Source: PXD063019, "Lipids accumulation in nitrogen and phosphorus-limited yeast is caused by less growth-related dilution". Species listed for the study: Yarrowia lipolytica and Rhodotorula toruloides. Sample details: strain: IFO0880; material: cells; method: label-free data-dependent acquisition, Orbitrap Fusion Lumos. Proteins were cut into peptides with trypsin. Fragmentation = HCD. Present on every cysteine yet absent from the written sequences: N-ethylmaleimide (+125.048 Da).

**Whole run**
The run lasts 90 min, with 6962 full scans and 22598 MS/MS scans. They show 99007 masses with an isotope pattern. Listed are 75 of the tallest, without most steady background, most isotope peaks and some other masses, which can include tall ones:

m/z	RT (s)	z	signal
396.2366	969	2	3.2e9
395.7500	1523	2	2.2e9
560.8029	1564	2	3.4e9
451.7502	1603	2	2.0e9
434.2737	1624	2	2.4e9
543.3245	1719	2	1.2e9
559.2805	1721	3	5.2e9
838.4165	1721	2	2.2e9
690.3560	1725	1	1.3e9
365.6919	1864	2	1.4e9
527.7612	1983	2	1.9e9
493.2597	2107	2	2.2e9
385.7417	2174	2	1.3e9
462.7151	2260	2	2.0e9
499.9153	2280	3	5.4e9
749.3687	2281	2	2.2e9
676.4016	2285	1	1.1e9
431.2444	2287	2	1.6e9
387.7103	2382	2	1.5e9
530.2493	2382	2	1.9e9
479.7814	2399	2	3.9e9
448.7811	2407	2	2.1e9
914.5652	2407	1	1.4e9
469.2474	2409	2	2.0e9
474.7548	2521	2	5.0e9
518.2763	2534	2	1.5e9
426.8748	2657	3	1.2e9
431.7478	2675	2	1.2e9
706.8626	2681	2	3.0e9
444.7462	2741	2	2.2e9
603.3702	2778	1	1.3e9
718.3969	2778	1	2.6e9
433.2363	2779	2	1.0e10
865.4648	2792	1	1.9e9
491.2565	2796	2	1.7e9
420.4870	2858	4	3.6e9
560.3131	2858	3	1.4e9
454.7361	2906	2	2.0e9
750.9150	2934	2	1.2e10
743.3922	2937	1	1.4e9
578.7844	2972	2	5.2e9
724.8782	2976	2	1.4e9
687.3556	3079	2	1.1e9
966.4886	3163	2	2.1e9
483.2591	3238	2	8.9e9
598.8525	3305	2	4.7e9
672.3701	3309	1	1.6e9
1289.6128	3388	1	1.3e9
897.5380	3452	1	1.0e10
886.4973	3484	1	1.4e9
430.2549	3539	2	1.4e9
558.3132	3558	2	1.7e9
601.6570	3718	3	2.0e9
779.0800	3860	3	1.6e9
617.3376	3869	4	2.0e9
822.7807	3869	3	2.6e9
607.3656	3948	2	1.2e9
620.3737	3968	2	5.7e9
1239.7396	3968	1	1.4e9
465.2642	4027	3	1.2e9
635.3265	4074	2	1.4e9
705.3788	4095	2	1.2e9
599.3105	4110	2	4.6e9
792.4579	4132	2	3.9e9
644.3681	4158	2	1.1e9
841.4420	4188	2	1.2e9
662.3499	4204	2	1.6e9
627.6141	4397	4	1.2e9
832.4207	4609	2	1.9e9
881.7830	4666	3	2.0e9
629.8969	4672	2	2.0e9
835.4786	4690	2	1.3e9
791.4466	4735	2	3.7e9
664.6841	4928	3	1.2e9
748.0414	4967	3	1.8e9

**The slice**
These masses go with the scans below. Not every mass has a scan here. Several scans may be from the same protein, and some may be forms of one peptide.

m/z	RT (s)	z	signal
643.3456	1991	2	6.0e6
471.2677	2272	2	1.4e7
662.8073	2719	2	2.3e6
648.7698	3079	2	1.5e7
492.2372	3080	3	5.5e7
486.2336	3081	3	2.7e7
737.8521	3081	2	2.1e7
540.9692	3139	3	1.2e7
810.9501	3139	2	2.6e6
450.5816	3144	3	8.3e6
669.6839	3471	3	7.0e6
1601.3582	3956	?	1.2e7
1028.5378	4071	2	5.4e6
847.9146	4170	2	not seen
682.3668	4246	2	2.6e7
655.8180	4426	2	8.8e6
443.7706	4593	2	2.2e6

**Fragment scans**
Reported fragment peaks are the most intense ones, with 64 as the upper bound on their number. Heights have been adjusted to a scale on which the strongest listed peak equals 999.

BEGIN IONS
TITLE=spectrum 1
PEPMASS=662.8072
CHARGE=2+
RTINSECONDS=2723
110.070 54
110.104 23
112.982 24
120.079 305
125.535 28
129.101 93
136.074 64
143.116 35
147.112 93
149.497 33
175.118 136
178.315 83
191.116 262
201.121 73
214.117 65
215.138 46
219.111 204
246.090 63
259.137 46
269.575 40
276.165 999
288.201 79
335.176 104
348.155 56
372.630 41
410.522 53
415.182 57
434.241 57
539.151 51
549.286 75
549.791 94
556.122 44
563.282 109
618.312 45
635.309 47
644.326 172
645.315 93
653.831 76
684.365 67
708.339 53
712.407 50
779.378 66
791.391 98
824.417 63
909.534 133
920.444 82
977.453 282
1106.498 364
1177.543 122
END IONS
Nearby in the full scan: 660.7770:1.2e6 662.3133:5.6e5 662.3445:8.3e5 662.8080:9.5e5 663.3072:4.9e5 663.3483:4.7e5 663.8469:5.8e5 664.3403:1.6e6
Peak labels:
147.112,y1 +K
335.176,y3 +GM
434.241,y4 +V
563.282,y5 +E
791.391,y7 +EV
920.444,y8 +E
977.453,y9 +G
1106.498,y10 +E
1177.543,y11 +A
219.111,b2 +FA
348.155,b3 +E
129.101,y1-H2O
645.315,y6-NH3
191.116,a2
415.182,int GEEV
120.079,Imm-F
Possible peptides:
* FAEGEEVEVGMK	near certain, 99%
Source protein: BY PROTMAP: gi|472586206|gb|EMS23734.1| MOSC domain containing protein [Rhodosporidium toruloides NP11] gi|647397708|emb|CDR40944.1| RHTO0S05e09406g1_1 [Rhodosporidium toruloides] (FGENESH: predicted gene_12.249, A0A0K3CMM1)

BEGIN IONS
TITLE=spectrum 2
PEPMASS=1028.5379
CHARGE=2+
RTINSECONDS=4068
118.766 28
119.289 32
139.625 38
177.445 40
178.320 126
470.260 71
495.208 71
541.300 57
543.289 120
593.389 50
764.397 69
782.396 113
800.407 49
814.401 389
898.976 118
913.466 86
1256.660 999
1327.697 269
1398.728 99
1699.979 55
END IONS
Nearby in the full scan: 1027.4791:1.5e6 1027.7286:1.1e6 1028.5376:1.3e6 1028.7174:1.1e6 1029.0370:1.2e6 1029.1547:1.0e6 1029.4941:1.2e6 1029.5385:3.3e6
Peak labels:
543.289,y5
814.401,y8 +PSS
913.466,y9 +V
1256.660,y12 +PVF
1327.697,y13 +A
1398.728,y14 +A
898.976,y18 2+
470.260,b5
800.407,b9
782.396,b9-H2O
Possible peptides:
* GTTPLSTAAPVFVPSSPPSSR	very likely, 90%
Source protein: BY PROTMAP: gi|472588711|gb|EMS26183.1| zinc finger, RING-type protein [Rhodosporidium toruloides NP11] gi|647396501|emb|CDR38769.1| RHTO0S03e13036g1_1 [Rhodosporidium toruloides] (FGENESH: predicted gene_17.8, A0A0K3CNW0)

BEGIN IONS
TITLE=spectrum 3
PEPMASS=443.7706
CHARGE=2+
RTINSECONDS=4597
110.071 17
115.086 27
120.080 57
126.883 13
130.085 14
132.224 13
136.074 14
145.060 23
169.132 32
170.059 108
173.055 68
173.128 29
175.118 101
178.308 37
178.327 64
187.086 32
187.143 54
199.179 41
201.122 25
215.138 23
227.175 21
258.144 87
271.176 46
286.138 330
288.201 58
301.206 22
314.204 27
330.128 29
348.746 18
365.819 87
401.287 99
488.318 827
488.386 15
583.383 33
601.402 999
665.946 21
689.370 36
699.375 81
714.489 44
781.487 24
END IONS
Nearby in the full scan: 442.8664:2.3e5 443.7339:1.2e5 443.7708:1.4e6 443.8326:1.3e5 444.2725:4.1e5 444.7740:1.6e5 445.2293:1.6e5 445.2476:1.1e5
Peak labels:
175.118,y1 +R
288.201,y2 +I
401.287,y3 +L
488.318,y4 +S
601.402,y5 +L
301.206,y5 2+
714.489,y6 +L
173.055,b2 +DG
286.138,b3 +L
271.176,y2-NH3
583.383,y5-H2O
348.746,y6-H2O 2+
145.060,a2
258.144,a3
173.128,int LS-CO
199.179,int LL-CO
201.122,int LS
227.175,int LL
314.204,int LLS
Possible peptides:
* DGLLSLIR	near certain, 99%
Source protein: Cell wall surface anchor family protein (FGENESH: predicted gene_7.376, A0A0K3CI00)

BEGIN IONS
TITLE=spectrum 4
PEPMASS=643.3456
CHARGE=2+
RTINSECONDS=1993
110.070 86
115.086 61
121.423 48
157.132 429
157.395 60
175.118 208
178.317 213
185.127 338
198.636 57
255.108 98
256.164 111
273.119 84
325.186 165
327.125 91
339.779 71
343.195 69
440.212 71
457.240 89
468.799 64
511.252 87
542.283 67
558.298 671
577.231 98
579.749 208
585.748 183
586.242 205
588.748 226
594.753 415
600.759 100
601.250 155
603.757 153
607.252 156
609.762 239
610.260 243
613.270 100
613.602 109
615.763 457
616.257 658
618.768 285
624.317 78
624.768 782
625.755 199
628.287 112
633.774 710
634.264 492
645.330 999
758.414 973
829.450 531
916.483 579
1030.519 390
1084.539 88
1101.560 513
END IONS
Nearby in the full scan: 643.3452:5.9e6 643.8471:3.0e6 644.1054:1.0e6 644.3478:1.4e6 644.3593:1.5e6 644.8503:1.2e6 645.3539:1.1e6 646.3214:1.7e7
Peak labels:
175.118,y1 +R
558.298,y5
645.330,y6 +S
758.414,y7 +L
829.450,y8 +A
916.483,y9 +S
1030.519,y10 +N
1101.560,y11 +A
185.127,b2 +AI
256.164,b3 +A
457.240,b5 +NS
1084.539,y11-NH3
542.283,y11-H2O 2+
440.212,b5-NH3
511.252,b6-NH3
157.132,a2
255.108,int ANS-H2O
273.119,int ANS
Possible peptides:
* AIANSALSPSQAR	near certain, 99%
Source protein: Uncharacterized protein (FGENESH: predicted gene_8.241, A0A0K3CJ53)

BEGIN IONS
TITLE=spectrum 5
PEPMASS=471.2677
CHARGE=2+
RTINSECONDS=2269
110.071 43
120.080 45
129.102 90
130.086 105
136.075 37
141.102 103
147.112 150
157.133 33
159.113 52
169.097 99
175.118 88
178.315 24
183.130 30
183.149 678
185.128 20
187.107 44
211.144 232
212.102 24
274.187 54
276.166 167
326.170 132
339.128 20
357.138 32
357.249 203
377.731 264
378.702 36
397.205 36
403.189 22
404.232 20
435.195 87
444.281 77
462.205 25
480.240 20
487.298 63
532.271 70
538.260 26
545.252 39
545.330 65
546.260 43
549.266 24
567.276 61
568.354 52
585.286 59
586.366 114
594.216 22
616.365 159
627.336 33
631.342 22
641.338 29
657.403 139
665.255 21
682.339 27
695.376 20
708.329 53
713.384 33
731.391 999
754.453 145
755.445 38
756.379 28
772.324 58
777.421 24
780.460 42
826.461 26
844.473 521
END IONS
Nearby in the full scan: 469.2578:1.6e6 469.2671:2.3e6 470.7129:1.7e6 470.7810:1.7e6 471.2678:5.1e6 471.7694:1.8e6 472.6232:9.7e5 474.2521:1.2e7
Peak labels:
147.112,y1 +K
357.249,y3 +PI
444.281,y4 +S
545.330,y5 +T
616.365,y6 +A
731.391,y7 +D
844.473,y8 +L
211.144,b2 +PL
326.170,b3 +D
397.205,b4 +A
585.286,b6 +TS
682.339,b7 +P
129.102,y1-H2O
130.086,y1-NH3
713.384,y7-H2O
826.461,y8-H2O
480.240,b5-H2O
567.276,b6-H2O
183.149,a2
Possible peptides:
* PLDATSPIK	near certain, 99%
Source protein: BY PROTMAP: gi|472588711|gb|EMS26183.1| zinc finger, RING-type protein [Rhodosporidium toruloides NP11] gi|647396501|emb|CDR38769.1| RHTO0S03e13036g1_1 [Rhodosporidium toruloides] (FGENESH: predicted gene_17.8, A0A0K3CNW0)

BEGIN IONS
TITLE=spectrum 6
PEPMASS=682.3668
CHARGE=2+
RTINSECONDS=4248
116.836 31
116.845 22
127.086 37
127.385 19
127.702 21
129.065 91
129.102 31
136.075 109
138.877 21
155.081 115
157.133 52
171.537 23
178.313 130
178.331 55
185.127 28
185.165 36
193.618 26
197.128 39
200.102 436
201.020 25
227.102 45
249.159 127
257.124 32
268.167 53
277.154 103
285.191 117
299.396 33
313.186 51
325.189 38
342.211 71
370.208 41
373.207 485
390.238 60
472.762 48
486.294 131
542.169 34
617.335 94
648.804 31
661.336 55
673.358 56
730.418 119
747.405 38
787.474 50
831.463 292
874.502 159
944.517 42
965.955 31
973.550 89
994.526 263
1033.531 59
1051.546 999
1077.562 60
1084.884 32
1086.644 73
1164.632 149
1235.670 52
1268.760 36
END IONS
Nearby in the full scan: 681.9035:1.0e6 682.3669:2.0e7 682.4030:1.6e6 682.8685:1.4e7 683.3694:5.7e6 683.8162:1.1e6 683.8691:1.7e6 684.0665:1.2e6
Peak labels:
373.207,y3 +PEK
486.294,y4 +L
617.335,y5 +M
730.418,y6 +L
831.463,y7 +T
994.526,y8 +Y
1051.546,y9 +G
1164.632,y10 +L
1235.670,y11 +A
129.065,b2 +GA
200.102,b3 +A
313.186,b4 +L
370.208,b5 +G
747.405,b8 +YTL
129.102,y1-H2O
1033.531,y9-H2O
285.191,a4
342.211,a5
673.358,parent-H2O 2+
157.133,int AL-CO
185.127,int AL
227.102,int PE
136.075,Imm-Y
Possible peptides:
* GAALGYTLMLPEK	near certain, 99%
Source protein: BY PROTMAP: gi|472587738|gb|EMS25234.1| ATP-dependent metalloendopeptidase [Rhodosporidium toruloides NP11] gi|647398798|emb|CDR43032.1| RHTO0S07e06942g1_1 [Rhodosporidium toruloides] (FGENESH: predicted gene_7.218, A0A0K3CH93)

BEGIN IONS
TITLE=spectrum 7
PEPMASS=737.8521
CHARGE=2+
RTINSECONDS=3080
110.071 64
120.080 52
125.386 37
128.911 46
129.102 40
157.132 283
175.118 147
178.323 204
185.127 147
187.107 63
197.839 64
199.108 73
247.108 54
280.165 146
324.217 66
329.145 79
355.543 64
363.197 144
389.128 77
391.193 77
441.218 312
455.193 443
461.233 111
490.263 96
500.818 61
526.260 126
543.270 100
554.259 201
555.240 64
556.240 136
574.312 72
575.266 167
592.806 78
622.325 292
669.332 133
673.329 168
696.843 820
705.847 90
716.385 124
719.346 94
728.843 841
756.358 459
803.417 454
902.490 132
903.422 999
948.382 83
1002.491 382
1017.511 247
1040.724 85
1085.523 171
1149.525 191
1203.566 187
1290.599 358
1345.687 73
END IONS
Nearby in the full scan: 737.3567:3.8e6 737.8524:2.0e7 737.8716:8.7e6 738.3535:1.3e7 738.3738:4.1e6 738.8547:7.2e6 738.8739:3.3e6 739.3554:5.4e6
Peak labels:
175.118,y1 +R
441.218,y3 +HE
556.240,y4 +D
669.332,y5 +L
756.358,y6 +S
903.422,y7 +F
1002.491,y8 +V
1149.525,y9 +M[Oxidation]
575.266,y9 2+
673.329,y11 2+ +PV
719.346,b6
1085.523,y9-CH4SO
543.270,y9-CH4SO 2+
455.193,b4-H2O
554.259,b5-H2O
199.108,a2
705.847,parent-CH4SO 2+
728.843,parent-H2O 2+
247.108,int VM[Oxidation]
110.071,Imm-H
120.080,Imm-F
Possible peptides:
* EPVM[Oxidation]VFSLDHER	near certain, 99%
Source protein: RHTO0S01e15500g1_1 (RHTO0S_01e15500g, A0A061AN42)
Further peaks fit a co-eluting peptide: ALSGEDVSAALEANK [z=2] - b2 185.127, y4 461.233, y5 574.312, y7 716.385, y8 803.417, y9 902.490, y10 1017.511, y13 1290.599

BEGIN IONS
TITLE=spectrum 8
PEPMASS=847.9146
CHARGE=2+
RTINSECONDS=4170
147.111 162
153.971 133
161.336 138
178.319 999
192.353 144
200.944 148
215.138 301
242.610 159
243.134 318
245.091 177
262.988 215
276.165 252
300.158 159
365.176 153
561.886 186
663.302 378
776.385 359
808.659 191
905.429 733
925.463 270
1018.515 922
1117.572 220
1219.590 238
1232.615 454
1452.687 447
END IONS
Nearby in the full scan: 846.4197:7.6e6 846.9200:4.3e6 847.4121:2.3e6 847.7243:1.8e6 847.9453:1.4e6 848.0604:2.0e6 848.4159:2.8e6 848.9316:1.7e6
Peak labels:
276.165,y2 +TR
663.302,y6
776.385,y7 +L
905.429,y8 +E
1018.515,y9 +L
1117.572,y10 +V
1232.615,y11 +D
1452.687,y13 +GY
243.134,b2 +LE
300.158,b3 +G
215.138,a2
Possible peptides:
* LEGYDVLELNASDTR	near certain, 99%
Source protein: Replication factor C subunit 1 (AAT19DRAFT_14680, A0A2T0A8I2)

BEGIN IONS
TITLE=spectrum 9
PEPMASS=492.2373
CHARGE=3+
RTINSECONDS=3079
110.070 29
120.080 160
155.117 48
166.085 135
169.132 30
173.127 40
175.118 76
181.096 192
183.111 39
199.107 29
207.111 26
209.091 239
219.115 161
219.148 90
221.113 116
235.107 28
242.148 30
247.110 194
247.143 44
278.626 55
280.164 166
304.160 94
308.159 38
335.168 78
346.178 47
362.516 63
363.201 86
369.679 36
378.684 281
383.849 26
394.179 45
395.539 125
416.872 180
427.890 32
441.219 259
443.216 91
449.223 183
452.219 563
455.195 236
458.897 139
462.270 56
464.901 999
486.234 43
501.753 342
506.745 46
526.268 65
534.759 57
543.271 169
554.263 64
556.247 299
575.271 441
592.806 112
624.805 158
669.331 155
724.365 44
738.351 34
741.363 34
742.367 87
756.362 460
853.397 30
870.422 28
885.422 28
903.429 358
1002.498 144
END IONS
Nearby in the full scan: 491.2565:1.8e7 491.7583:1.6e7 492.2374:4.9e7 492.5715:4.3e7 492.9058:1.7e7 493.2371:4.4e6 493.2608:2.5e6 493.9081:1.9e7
The same neutral mass as scan 7, at another charge and at about the same time. Shared peaks include scan 7's y1, y3, y4, y5, y6, y7, y8 and y9 2+.
Peak labels:
175.118,y1 +R
304.160,y2 +E
441.219,y3 +H
221.113,y3 2+
556.247,y4 +D
278.626,y4 2+
669.331,y5 +L
335.168,y5 2+
756.362,y6 +S
378.684,y6 2+
903.429,y7 +F
452.219,y7 2+
1002.498,y8 +V
501.753,y8 2+
575.271,y9 2+ +M[Oxidation]
383.849,y9 3+
624.805,y10 2+ +V
416.872,y10 3+
449.223,y11 3+ +P
738.351,y6-H2O
369.679,y6-H2O 2+
885.422,y7-H2O
443.216,y7-H2O 2+
543.271,y9-CH4SO 2+
592.806,y10-CH4SO 2+
209.091,b2-H2O
308.159,b3-H2O
455.195,b4-H2O
554.263,b5-H2O
199.107,a2
486.234,parent-H2O 3+
207.111,int FS-CO
219.115,int VM[Oxidation]-CO
219.148,int VF-CO
235.107,int FS
247.110,int VM[Oxidation]
247.143,int VF
346.178,int VM[Oxidation]V
394.179,int M[Oxidation]VF
110.070,Imm-H
120.080,Imm-F
Possible peptides:
* EPVM[Oxidation]VFSLDHER	near certain, 99%
Source protein: RHTO0S01e15500g1_1 (RHTO0S_01e15500g, A0A061AN42)

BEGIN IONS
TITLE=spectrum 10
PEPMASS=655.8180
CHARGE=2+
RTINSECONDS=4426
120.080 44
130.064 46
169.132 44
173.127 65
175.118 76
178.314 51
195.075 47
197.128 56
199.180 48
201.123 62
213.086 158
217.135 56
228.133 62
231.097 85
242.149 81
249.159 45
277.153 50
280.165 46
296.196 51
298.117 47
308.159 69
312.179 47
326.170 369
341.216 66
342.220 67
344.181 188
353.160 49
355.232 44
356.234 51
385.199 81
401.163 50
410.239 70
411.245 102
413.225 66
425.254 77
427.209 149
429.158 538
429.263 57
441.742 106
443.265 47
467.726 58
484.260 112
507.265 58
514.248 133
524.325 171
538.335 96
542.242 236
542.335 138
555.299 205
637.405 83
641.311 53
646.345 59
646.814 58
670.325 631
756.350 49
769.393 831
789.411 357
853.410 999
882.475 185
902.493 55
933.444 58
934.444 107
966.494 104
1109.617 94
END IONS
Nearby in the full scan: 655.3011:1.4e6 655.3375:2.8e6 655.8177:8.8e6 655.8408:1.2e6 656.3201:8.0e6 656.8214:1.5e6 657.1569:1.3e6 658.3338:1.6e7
Peak labels:
175.118,y1 +R
312.179,y2 +H
413.225,y3 +T
484.260,y4 +A
555.299,y5 +A
670.325,y6 +D
769.393,y7 +V
385.199,y7 2+
882.475,y8 +I
441.742,y8 2+
507.265,y9 2+ +M
298.117,b2 +[Gln->pyro-Glu]-QW
429.158,b3 +M
542.242,b4 +I
641.311,b5 +V
401.163,a3
514.248,a4
646.814,parent-H2O 2+
Possible peptides:
* [Gln->pyro-Glu]-QWMIVDAATHR	near certain, 99%
Source protein: BY PROTMAP: gi|472586206|gb|EMS23734.1| MOSC domain containing protein [Rhodosporidium toruloides NP11] gi|647397708|emb|CDR40944.1| RHTO0S05e09406g1_1 [Rhodosporidium toruloides] (FGENESH: predicted gene_12.249, A0A0K3CMM1)

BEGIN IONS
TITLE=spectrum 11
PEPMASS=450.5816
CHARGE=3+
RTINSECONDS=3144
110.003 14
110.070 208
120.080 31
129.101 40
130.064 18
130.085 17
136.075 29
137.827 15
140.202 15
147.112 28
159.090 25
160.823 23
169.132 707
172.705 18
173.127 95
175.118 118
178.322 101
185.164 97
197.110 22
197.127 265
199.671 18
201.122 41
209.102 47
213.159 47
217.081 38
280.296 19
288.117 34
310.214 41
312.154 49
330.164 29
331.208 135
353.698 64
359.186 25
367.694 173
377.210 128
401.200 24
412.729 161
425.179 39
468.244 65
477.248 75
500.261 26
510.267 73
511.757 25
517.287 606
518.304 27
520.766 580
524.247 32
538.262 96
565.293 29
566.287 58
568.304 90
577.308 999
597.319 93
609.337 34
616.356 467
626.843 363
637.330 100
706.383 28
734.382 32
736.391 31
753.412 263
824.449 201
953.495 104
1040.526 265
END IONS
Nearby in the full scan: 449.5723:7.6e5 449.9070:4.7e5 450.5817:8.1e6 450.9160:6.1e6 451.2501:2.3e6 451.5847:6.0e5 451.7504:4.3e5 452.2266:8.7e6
Peak labels: none made
Possible peptides: not identified

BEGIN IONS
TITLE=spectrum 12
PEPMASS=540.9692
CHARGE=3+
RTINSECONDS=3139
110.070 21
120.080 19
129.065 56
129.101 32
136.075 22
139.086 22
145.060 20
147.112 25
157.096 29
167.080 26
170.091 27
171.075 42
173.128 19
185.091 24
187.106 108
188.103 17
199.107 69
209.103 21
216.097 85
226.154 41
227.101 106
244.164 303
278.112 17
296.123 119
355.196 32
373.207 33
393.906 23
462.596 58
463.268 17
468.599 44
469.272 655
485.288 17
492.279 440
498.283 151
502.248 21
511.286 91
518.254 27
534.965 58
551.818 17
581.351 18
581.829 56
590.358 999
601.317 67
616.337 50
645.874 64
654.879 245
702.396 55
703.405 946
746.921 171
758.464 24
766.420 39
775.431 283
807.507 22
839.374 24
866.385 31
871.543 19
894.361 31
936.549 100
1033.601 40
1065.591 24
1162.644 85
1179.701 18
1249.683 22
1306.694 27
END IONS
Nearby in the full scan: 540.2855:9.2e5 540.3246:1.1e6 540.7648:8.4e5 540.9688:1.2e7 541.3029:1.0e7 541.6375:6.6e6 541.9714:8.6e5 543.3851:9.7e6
Peak labels:
147.112,y1 +K
244.164,y2 +P
373.207,y3 +E
187.106,y3 2+
502.248,y4 +E
601.317,y5 +V
485.288,y8 2+ +RVI
1179.701,y10 +PI
590.358,y10 2+
654.879,y11 2+ +E
703.405,y12 2+ +P
469.272,y12 3+
746.921,y13 2+ +S
498.283,y13 3+
775.431,y14 2+ +G
129.065,b2 +AG
216.097,b3 +S
129.101,y1-H2O
226.154,y2-H2O
355.196,y3-H2O
581.351,y10-H2O 2+
645.874,y11-H2O 2+
766.420,y14-H2O 2+
551.818,b11-NH3 2+
616.337,b12-NH3 2+
188.103,a3
534.965,parent-H2O 3+
145.060,int GS
157.096,int SP-CO
167.080,int SP-H2O
185.091,int SP
199.107,int PE-CO
227.101,int PE
Possible peptides:
* AGSPEPIRVIVEEPK	near certain, 99%
Source protein: BY PROTMAP: gi|472587738|gb|EMS25234.1| ATP-dependent metalloendopeptidase [Rhodosporidium toruloides NP11] gi|647398798|emb|CDR43032.1| RHTO0S07e06942g1_1 [Rhodosporidium toruloides] (FGENESH: predicted gene_7.218, A0A0K3CH93)

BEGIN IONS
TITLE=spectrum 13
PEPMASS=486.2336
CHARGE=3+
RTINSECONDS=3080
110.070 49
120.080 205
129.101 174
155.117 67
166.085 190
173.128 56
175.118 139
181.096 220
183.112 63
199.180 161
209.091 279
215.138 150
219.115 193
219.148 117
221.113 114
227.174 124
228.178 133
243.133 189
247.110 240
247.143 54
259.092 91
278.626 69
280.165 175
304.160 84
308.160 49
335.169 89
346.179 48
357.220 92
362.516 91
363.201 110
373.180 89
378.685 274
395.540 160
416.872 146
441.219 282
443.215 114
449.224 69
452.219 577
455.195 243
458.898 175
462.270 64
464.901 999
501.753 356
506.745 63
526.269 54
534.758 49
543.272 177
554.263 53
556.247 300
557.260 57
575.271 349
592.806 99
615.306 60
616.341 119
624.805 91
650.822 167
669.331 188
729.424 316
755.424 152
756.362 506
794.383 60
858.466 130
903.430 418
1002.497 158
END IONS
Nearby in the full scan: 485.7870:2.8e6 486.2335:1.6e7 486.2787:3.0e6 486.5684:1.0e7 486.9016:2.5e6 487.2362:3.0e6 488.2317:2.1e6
Compared with scan 7, the neutral mass is about 18.01 Da lighter. Recurring here: that scan's y1, y3, y4, y5, y6, y7, y8 and y9 2+.
Peak labels:
175.118,y1 +R
304.160,y2 +E
441.219,y3 +H
221.113,y3 2+
556.247,y4 +D
278.626,y4 2+
669.331,y5 +L
335.169,y5 2+
756.362,y6 +S
378.685,y6 2+
903.430,y7 +F
452.219,y7 2+
1002.497,y8 +V
501.753,y8 2+
575.271,y9 2+ +M[Oxidation]
624.805,y10 2+ +V
416.872,y10 3+
449.224,y11 3+ +P
209.091,b2 +[Glu->pyro-Glu]-EP
308.160,b3 +V
455.195,b4 +M[Oxidation]
554.263,b5 +V
443.215,y7-H2O 2+
543.272,y9-CH4SO 2+
592.806,y10-CH4SO 2+
181.096,a2
280.165,a3
526.269,a5
464.901,parent-CH4SO 3+
219.115,int VM[Oxidation]-CO
219.148,int VF-CO
247.110,int VM[Oxidation]
247.143,int VF
346.179,int VM[Oxidation]V
110.070,Imm-H
120.080,Imm-F
Possible peptides:
* [Glu->pyro-Glu]-EPVM[Oxidation]VFSLDHER	likely, 75%
* something unlisted	long shot, 25%
Source protein: RHTO0S01e15500g1_1 (RHTO0S_01e15500g, A0A061AN42), if the peptide is right

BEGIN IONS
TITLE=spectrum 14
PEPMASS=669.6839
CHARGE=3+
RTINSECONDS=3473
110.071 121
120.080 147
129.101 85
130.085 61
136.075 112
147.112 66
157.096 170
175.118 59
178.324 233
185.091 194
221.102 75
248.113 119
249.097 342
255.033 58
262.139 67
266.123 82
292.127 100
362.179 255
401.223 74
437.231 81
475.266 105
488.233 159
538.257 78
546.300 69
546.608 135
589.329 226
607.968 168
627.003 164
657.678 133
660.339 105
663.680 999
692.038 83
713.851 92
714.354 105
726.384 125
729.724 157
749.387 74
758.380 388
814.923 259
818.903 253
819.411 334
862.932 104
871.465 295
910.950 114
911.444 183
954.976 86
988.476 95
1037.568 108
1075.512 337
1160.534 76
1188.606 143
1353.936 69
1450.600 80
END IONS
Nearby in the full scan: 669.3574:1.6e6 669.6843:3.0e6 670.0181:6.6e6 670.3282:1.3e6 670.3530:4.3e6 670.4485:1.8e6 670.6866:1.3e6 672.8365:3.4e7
Peak labels:
175.118,y1 +R
589.329,y5
726.384,y6 +H
437.231,y7 2+ +F
988.476,y8 +D
1075.512,y9 +S
538.257,y9 2+
1188.606,y10 +L
758.380,y13 2+ +AQQ
814.923,y14 2+ +I
871.465,y15 2+ +L
266.123,b2 +QH
713.851,y12-H2O 2+
714.354,y12-NH3 2+
749.387,y13-H2O 2+
248.113,b2-H2O
249.097,b2-NH3
362.179,b3-NH3
475.266,b4-NH3
546.300,b5-NH3
401.223,b7-H2O 2+
663.680,parent-H2O 3+
110.071,Imm-H
120.080,Imm-F
Possible peptides:
* QHLIAQQLSDFHTELAR	near certain, 99%
Source protein: Uncharacterized protein (FGENESH: predicted gene_14.201, A0A0K3CQR2)

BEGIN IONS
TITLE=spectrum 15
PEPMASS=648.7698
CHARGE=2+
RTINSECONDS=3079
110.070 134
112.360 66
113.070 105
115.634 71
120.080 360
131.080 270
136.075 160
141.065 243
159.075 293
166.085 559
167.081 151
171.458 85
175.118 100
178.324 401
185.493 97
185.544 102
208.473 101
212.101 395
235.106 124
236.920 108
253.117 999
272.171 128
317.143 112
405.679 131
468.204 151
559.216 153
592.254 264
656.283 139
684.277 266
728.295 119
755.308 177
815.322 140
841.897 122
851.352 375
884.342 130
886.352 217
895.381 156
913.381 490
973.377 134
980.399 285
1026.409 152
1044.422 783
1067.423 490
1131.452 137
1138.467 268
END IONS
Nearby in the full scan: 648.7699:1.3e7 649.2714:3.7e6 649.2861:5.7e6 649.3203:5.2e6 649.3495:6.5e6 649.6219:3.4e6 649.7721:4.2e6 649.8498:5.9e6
Peak labels:
166.085,y1 +F
253.117,y2 +S
592.254,y5 +HAM
851.352,y7 +MQ
980.399,y8 +E
1067.423,y9 +S
1138.467,y10 +A
159.075,b2 +GT
317.143,b4 +AS
913.381,b9
1044.422,b10 +M
1131.452,b11 +S
235.106,y2-H2O
141.065,b2-H2O
212.101,b3-H2O
559.216,b6-H2O
895.381,b9-H2O
1026.409,b10-H2O
131.080,a2
468.204,int MQHA
110.070,Imm-H
120.080,Imm-F
Possible peptides:
* GTASEMQHAMSF	near certain, 99%
Source protein: FGENESH: predicted gene_8.483 protein (FGENESH: predicted gene_8.483, A0A0K3CJD2)

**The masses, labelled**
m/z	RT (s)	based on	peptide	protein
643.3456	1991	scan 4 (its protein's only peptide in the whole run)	AIANSALSPSQAR	Uncharacterized protein (A0A0K3CJ53) (rests on one peptide)
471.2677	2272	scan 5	PLDATSPIK	BY PROTMAP: gi|472588711|gb|EMS26183.1| zinc finger, RING-type protein [Rhodosporidium toruloides NP11] gi|647396501|emb|CDR38769.1| RHTO0S03e13036g1_1 [Rhodosporidium toruloides] (A0A0K3CNW0)
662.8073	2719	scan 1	FAEGEEVEVGMK	BY PROTMAP: gi|472586206|gb|EMS23734.1| MOSC domain containing protein [Rhodosporidium toruloides NP11] gi|647397708|emb|CDR40944.1| RHTO0S05e09406g1_1 [Rhodosporidium toruloides] (A0A0K3CMM1)
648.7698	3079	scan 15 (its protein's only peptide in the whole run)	GTASEMQHAMSF	FGENESH: predicted gene_8.483 protein (A0A0K3CJD2) (rests on one peptide)
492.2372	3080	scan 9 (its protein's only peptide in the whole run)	EPVM[Oxidation]VFSLDHER	RHTO0S01e15500g1_1 (A0A061AN42) (rests on one peptide)
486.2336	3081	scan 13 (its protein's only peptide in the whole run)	[Glu->pyro-Glu]-EPVM[Oxidation]VFSLDHER (uncertain)	RHTO0S01e15500g1_1 (A0A061AN42), if the peptide is right (rests on one peptide)
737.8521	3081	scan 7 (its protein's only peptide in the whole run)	EPVM[Oxidation]VFSLDHER	RHTO0S01e15500g1_1 (A0A061AN42) (rests on one peptide)
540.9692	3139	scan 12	AGSPEPIRVIVEEPK	BY PROTMAP: gi|472587738|gb|EMS25234.1| ATP-dependent metalloendopeptidase [Rhodosporidium toruloides NP11] gi|647398798|emb|CDR43032.1| RHTO0S07e06942g1_1 [Rhodosporidium toruloides] (A0A0K3CH93)
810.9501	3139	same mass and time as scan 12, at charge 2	AGSPEPIRVIVEEPK	BY PROTMAP: gi|472587738|gb|EMS25234.1| ATP-dependent metalloendopeptidase [Rhodosporidium toruloides NP11] gi|647398798|emb|CDR43032.1| RHTO0S07e06942g1_1 [Rhodosporidium toruloides] (A0A0K3CH93)
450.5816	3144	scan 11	not assigned	-
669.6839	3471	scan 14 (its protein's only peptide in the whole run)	QHLIAQQLSDFHTELAR	Uncharacterized protein (A0A0K3CQR2) (rests on one peptide)
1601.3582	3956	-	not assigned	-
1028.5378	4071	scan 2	GTTPLSTAAPVFVPSSPPSSR	BY PROTMAP: gi|472588711|gb|EMS26183.1| zinc finger, RING-type protein [Rhodosporidium toruloides NP11] gi|647396501|emb|CDR38769.1| RHTO0S03e13036g1_1 [Rhodosporidium toruloides] (A0A0K3CNW0)
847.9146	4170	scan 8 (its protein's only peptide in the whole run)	LEGYDVLELNASDTR	Replication factor C subunit 1 (A0A2T0A8I2) (rests on one peptide)
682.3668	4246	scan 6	GAALGYTLMLPEK	BY PROTMAP: gi|472587738|gb|EMS25234.1| ATP-dependent metalloendopeptidase [Rhodosporidium toruloides NP11] gi|647398798|emb|CDR43032.1| RHTO0S07e06942g1_1 [Rhodosporidium toruloides] (A0A0K3CH93)
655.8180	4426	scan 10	[Gln->pyro-Glu]-QWMIVDAATHR	BY PROTMAP: gi|472586206|gb|EMS23734.1| MOSC domain containing protein [Rhodosporidium toruloides NP11] gi|647397708|emb|CDR40944.1| RHTO0S05e09406g1_1 [Rhodosporidium toruloides] (A0A0K3CMM1)
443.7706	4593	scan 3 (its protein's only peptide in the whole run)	DGLLSLIR	Cell wall surface anchor family protein (A0A0K3CI00) (rests on one peptide)

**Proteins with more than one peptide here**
- Scans 1 and 10: 2 peptides of BY PROTMAP: gi|472586206|gb|EMS23734.1| MOSC domain containing protein [Rhodosporidium toruloides NP11] gi|647397708|emb|CDR40944.1| RHTO0S05e09406g1_1 [Rhodosporidium toruloides] (FGENESH: predicted gene_12.249, A0A0K3CMM1). These scans cover residues 49-59 and 257-268 of its 350 residues.
- Scans 2 and 5: 2 peptides of BY PROTMAP: gi|472588711|gb|EMS26183.1| zinc finger, RING-type protein [Rhodosporidium toruloides NP11] gi|647396501|emb|CDR38769.1| RHTO0S03e13036g1_1 [Rhodosporidium toruloides] (FGENESH: predicted gene_17.8, A0A0K3CNW0). These scans cover residues 2-10 and 431-451 of its 757 residues.
- Scans 6 and 12: 2 peptides of BY PROTMAP: gi|472587738|gb|EMS25234.1| ATP-dependent metalloendopeptidase [Rhodosporidium toruloides NP11] gi|647398798|emb|CDR43032.1| RHTO0S07e06942g1_1 [Rhodosporidium toruloides] (FGENESH: predicted gene_7.218, A0A0K3CH93). These scans cover residues 281-295 and 644-656 of its 798 residues.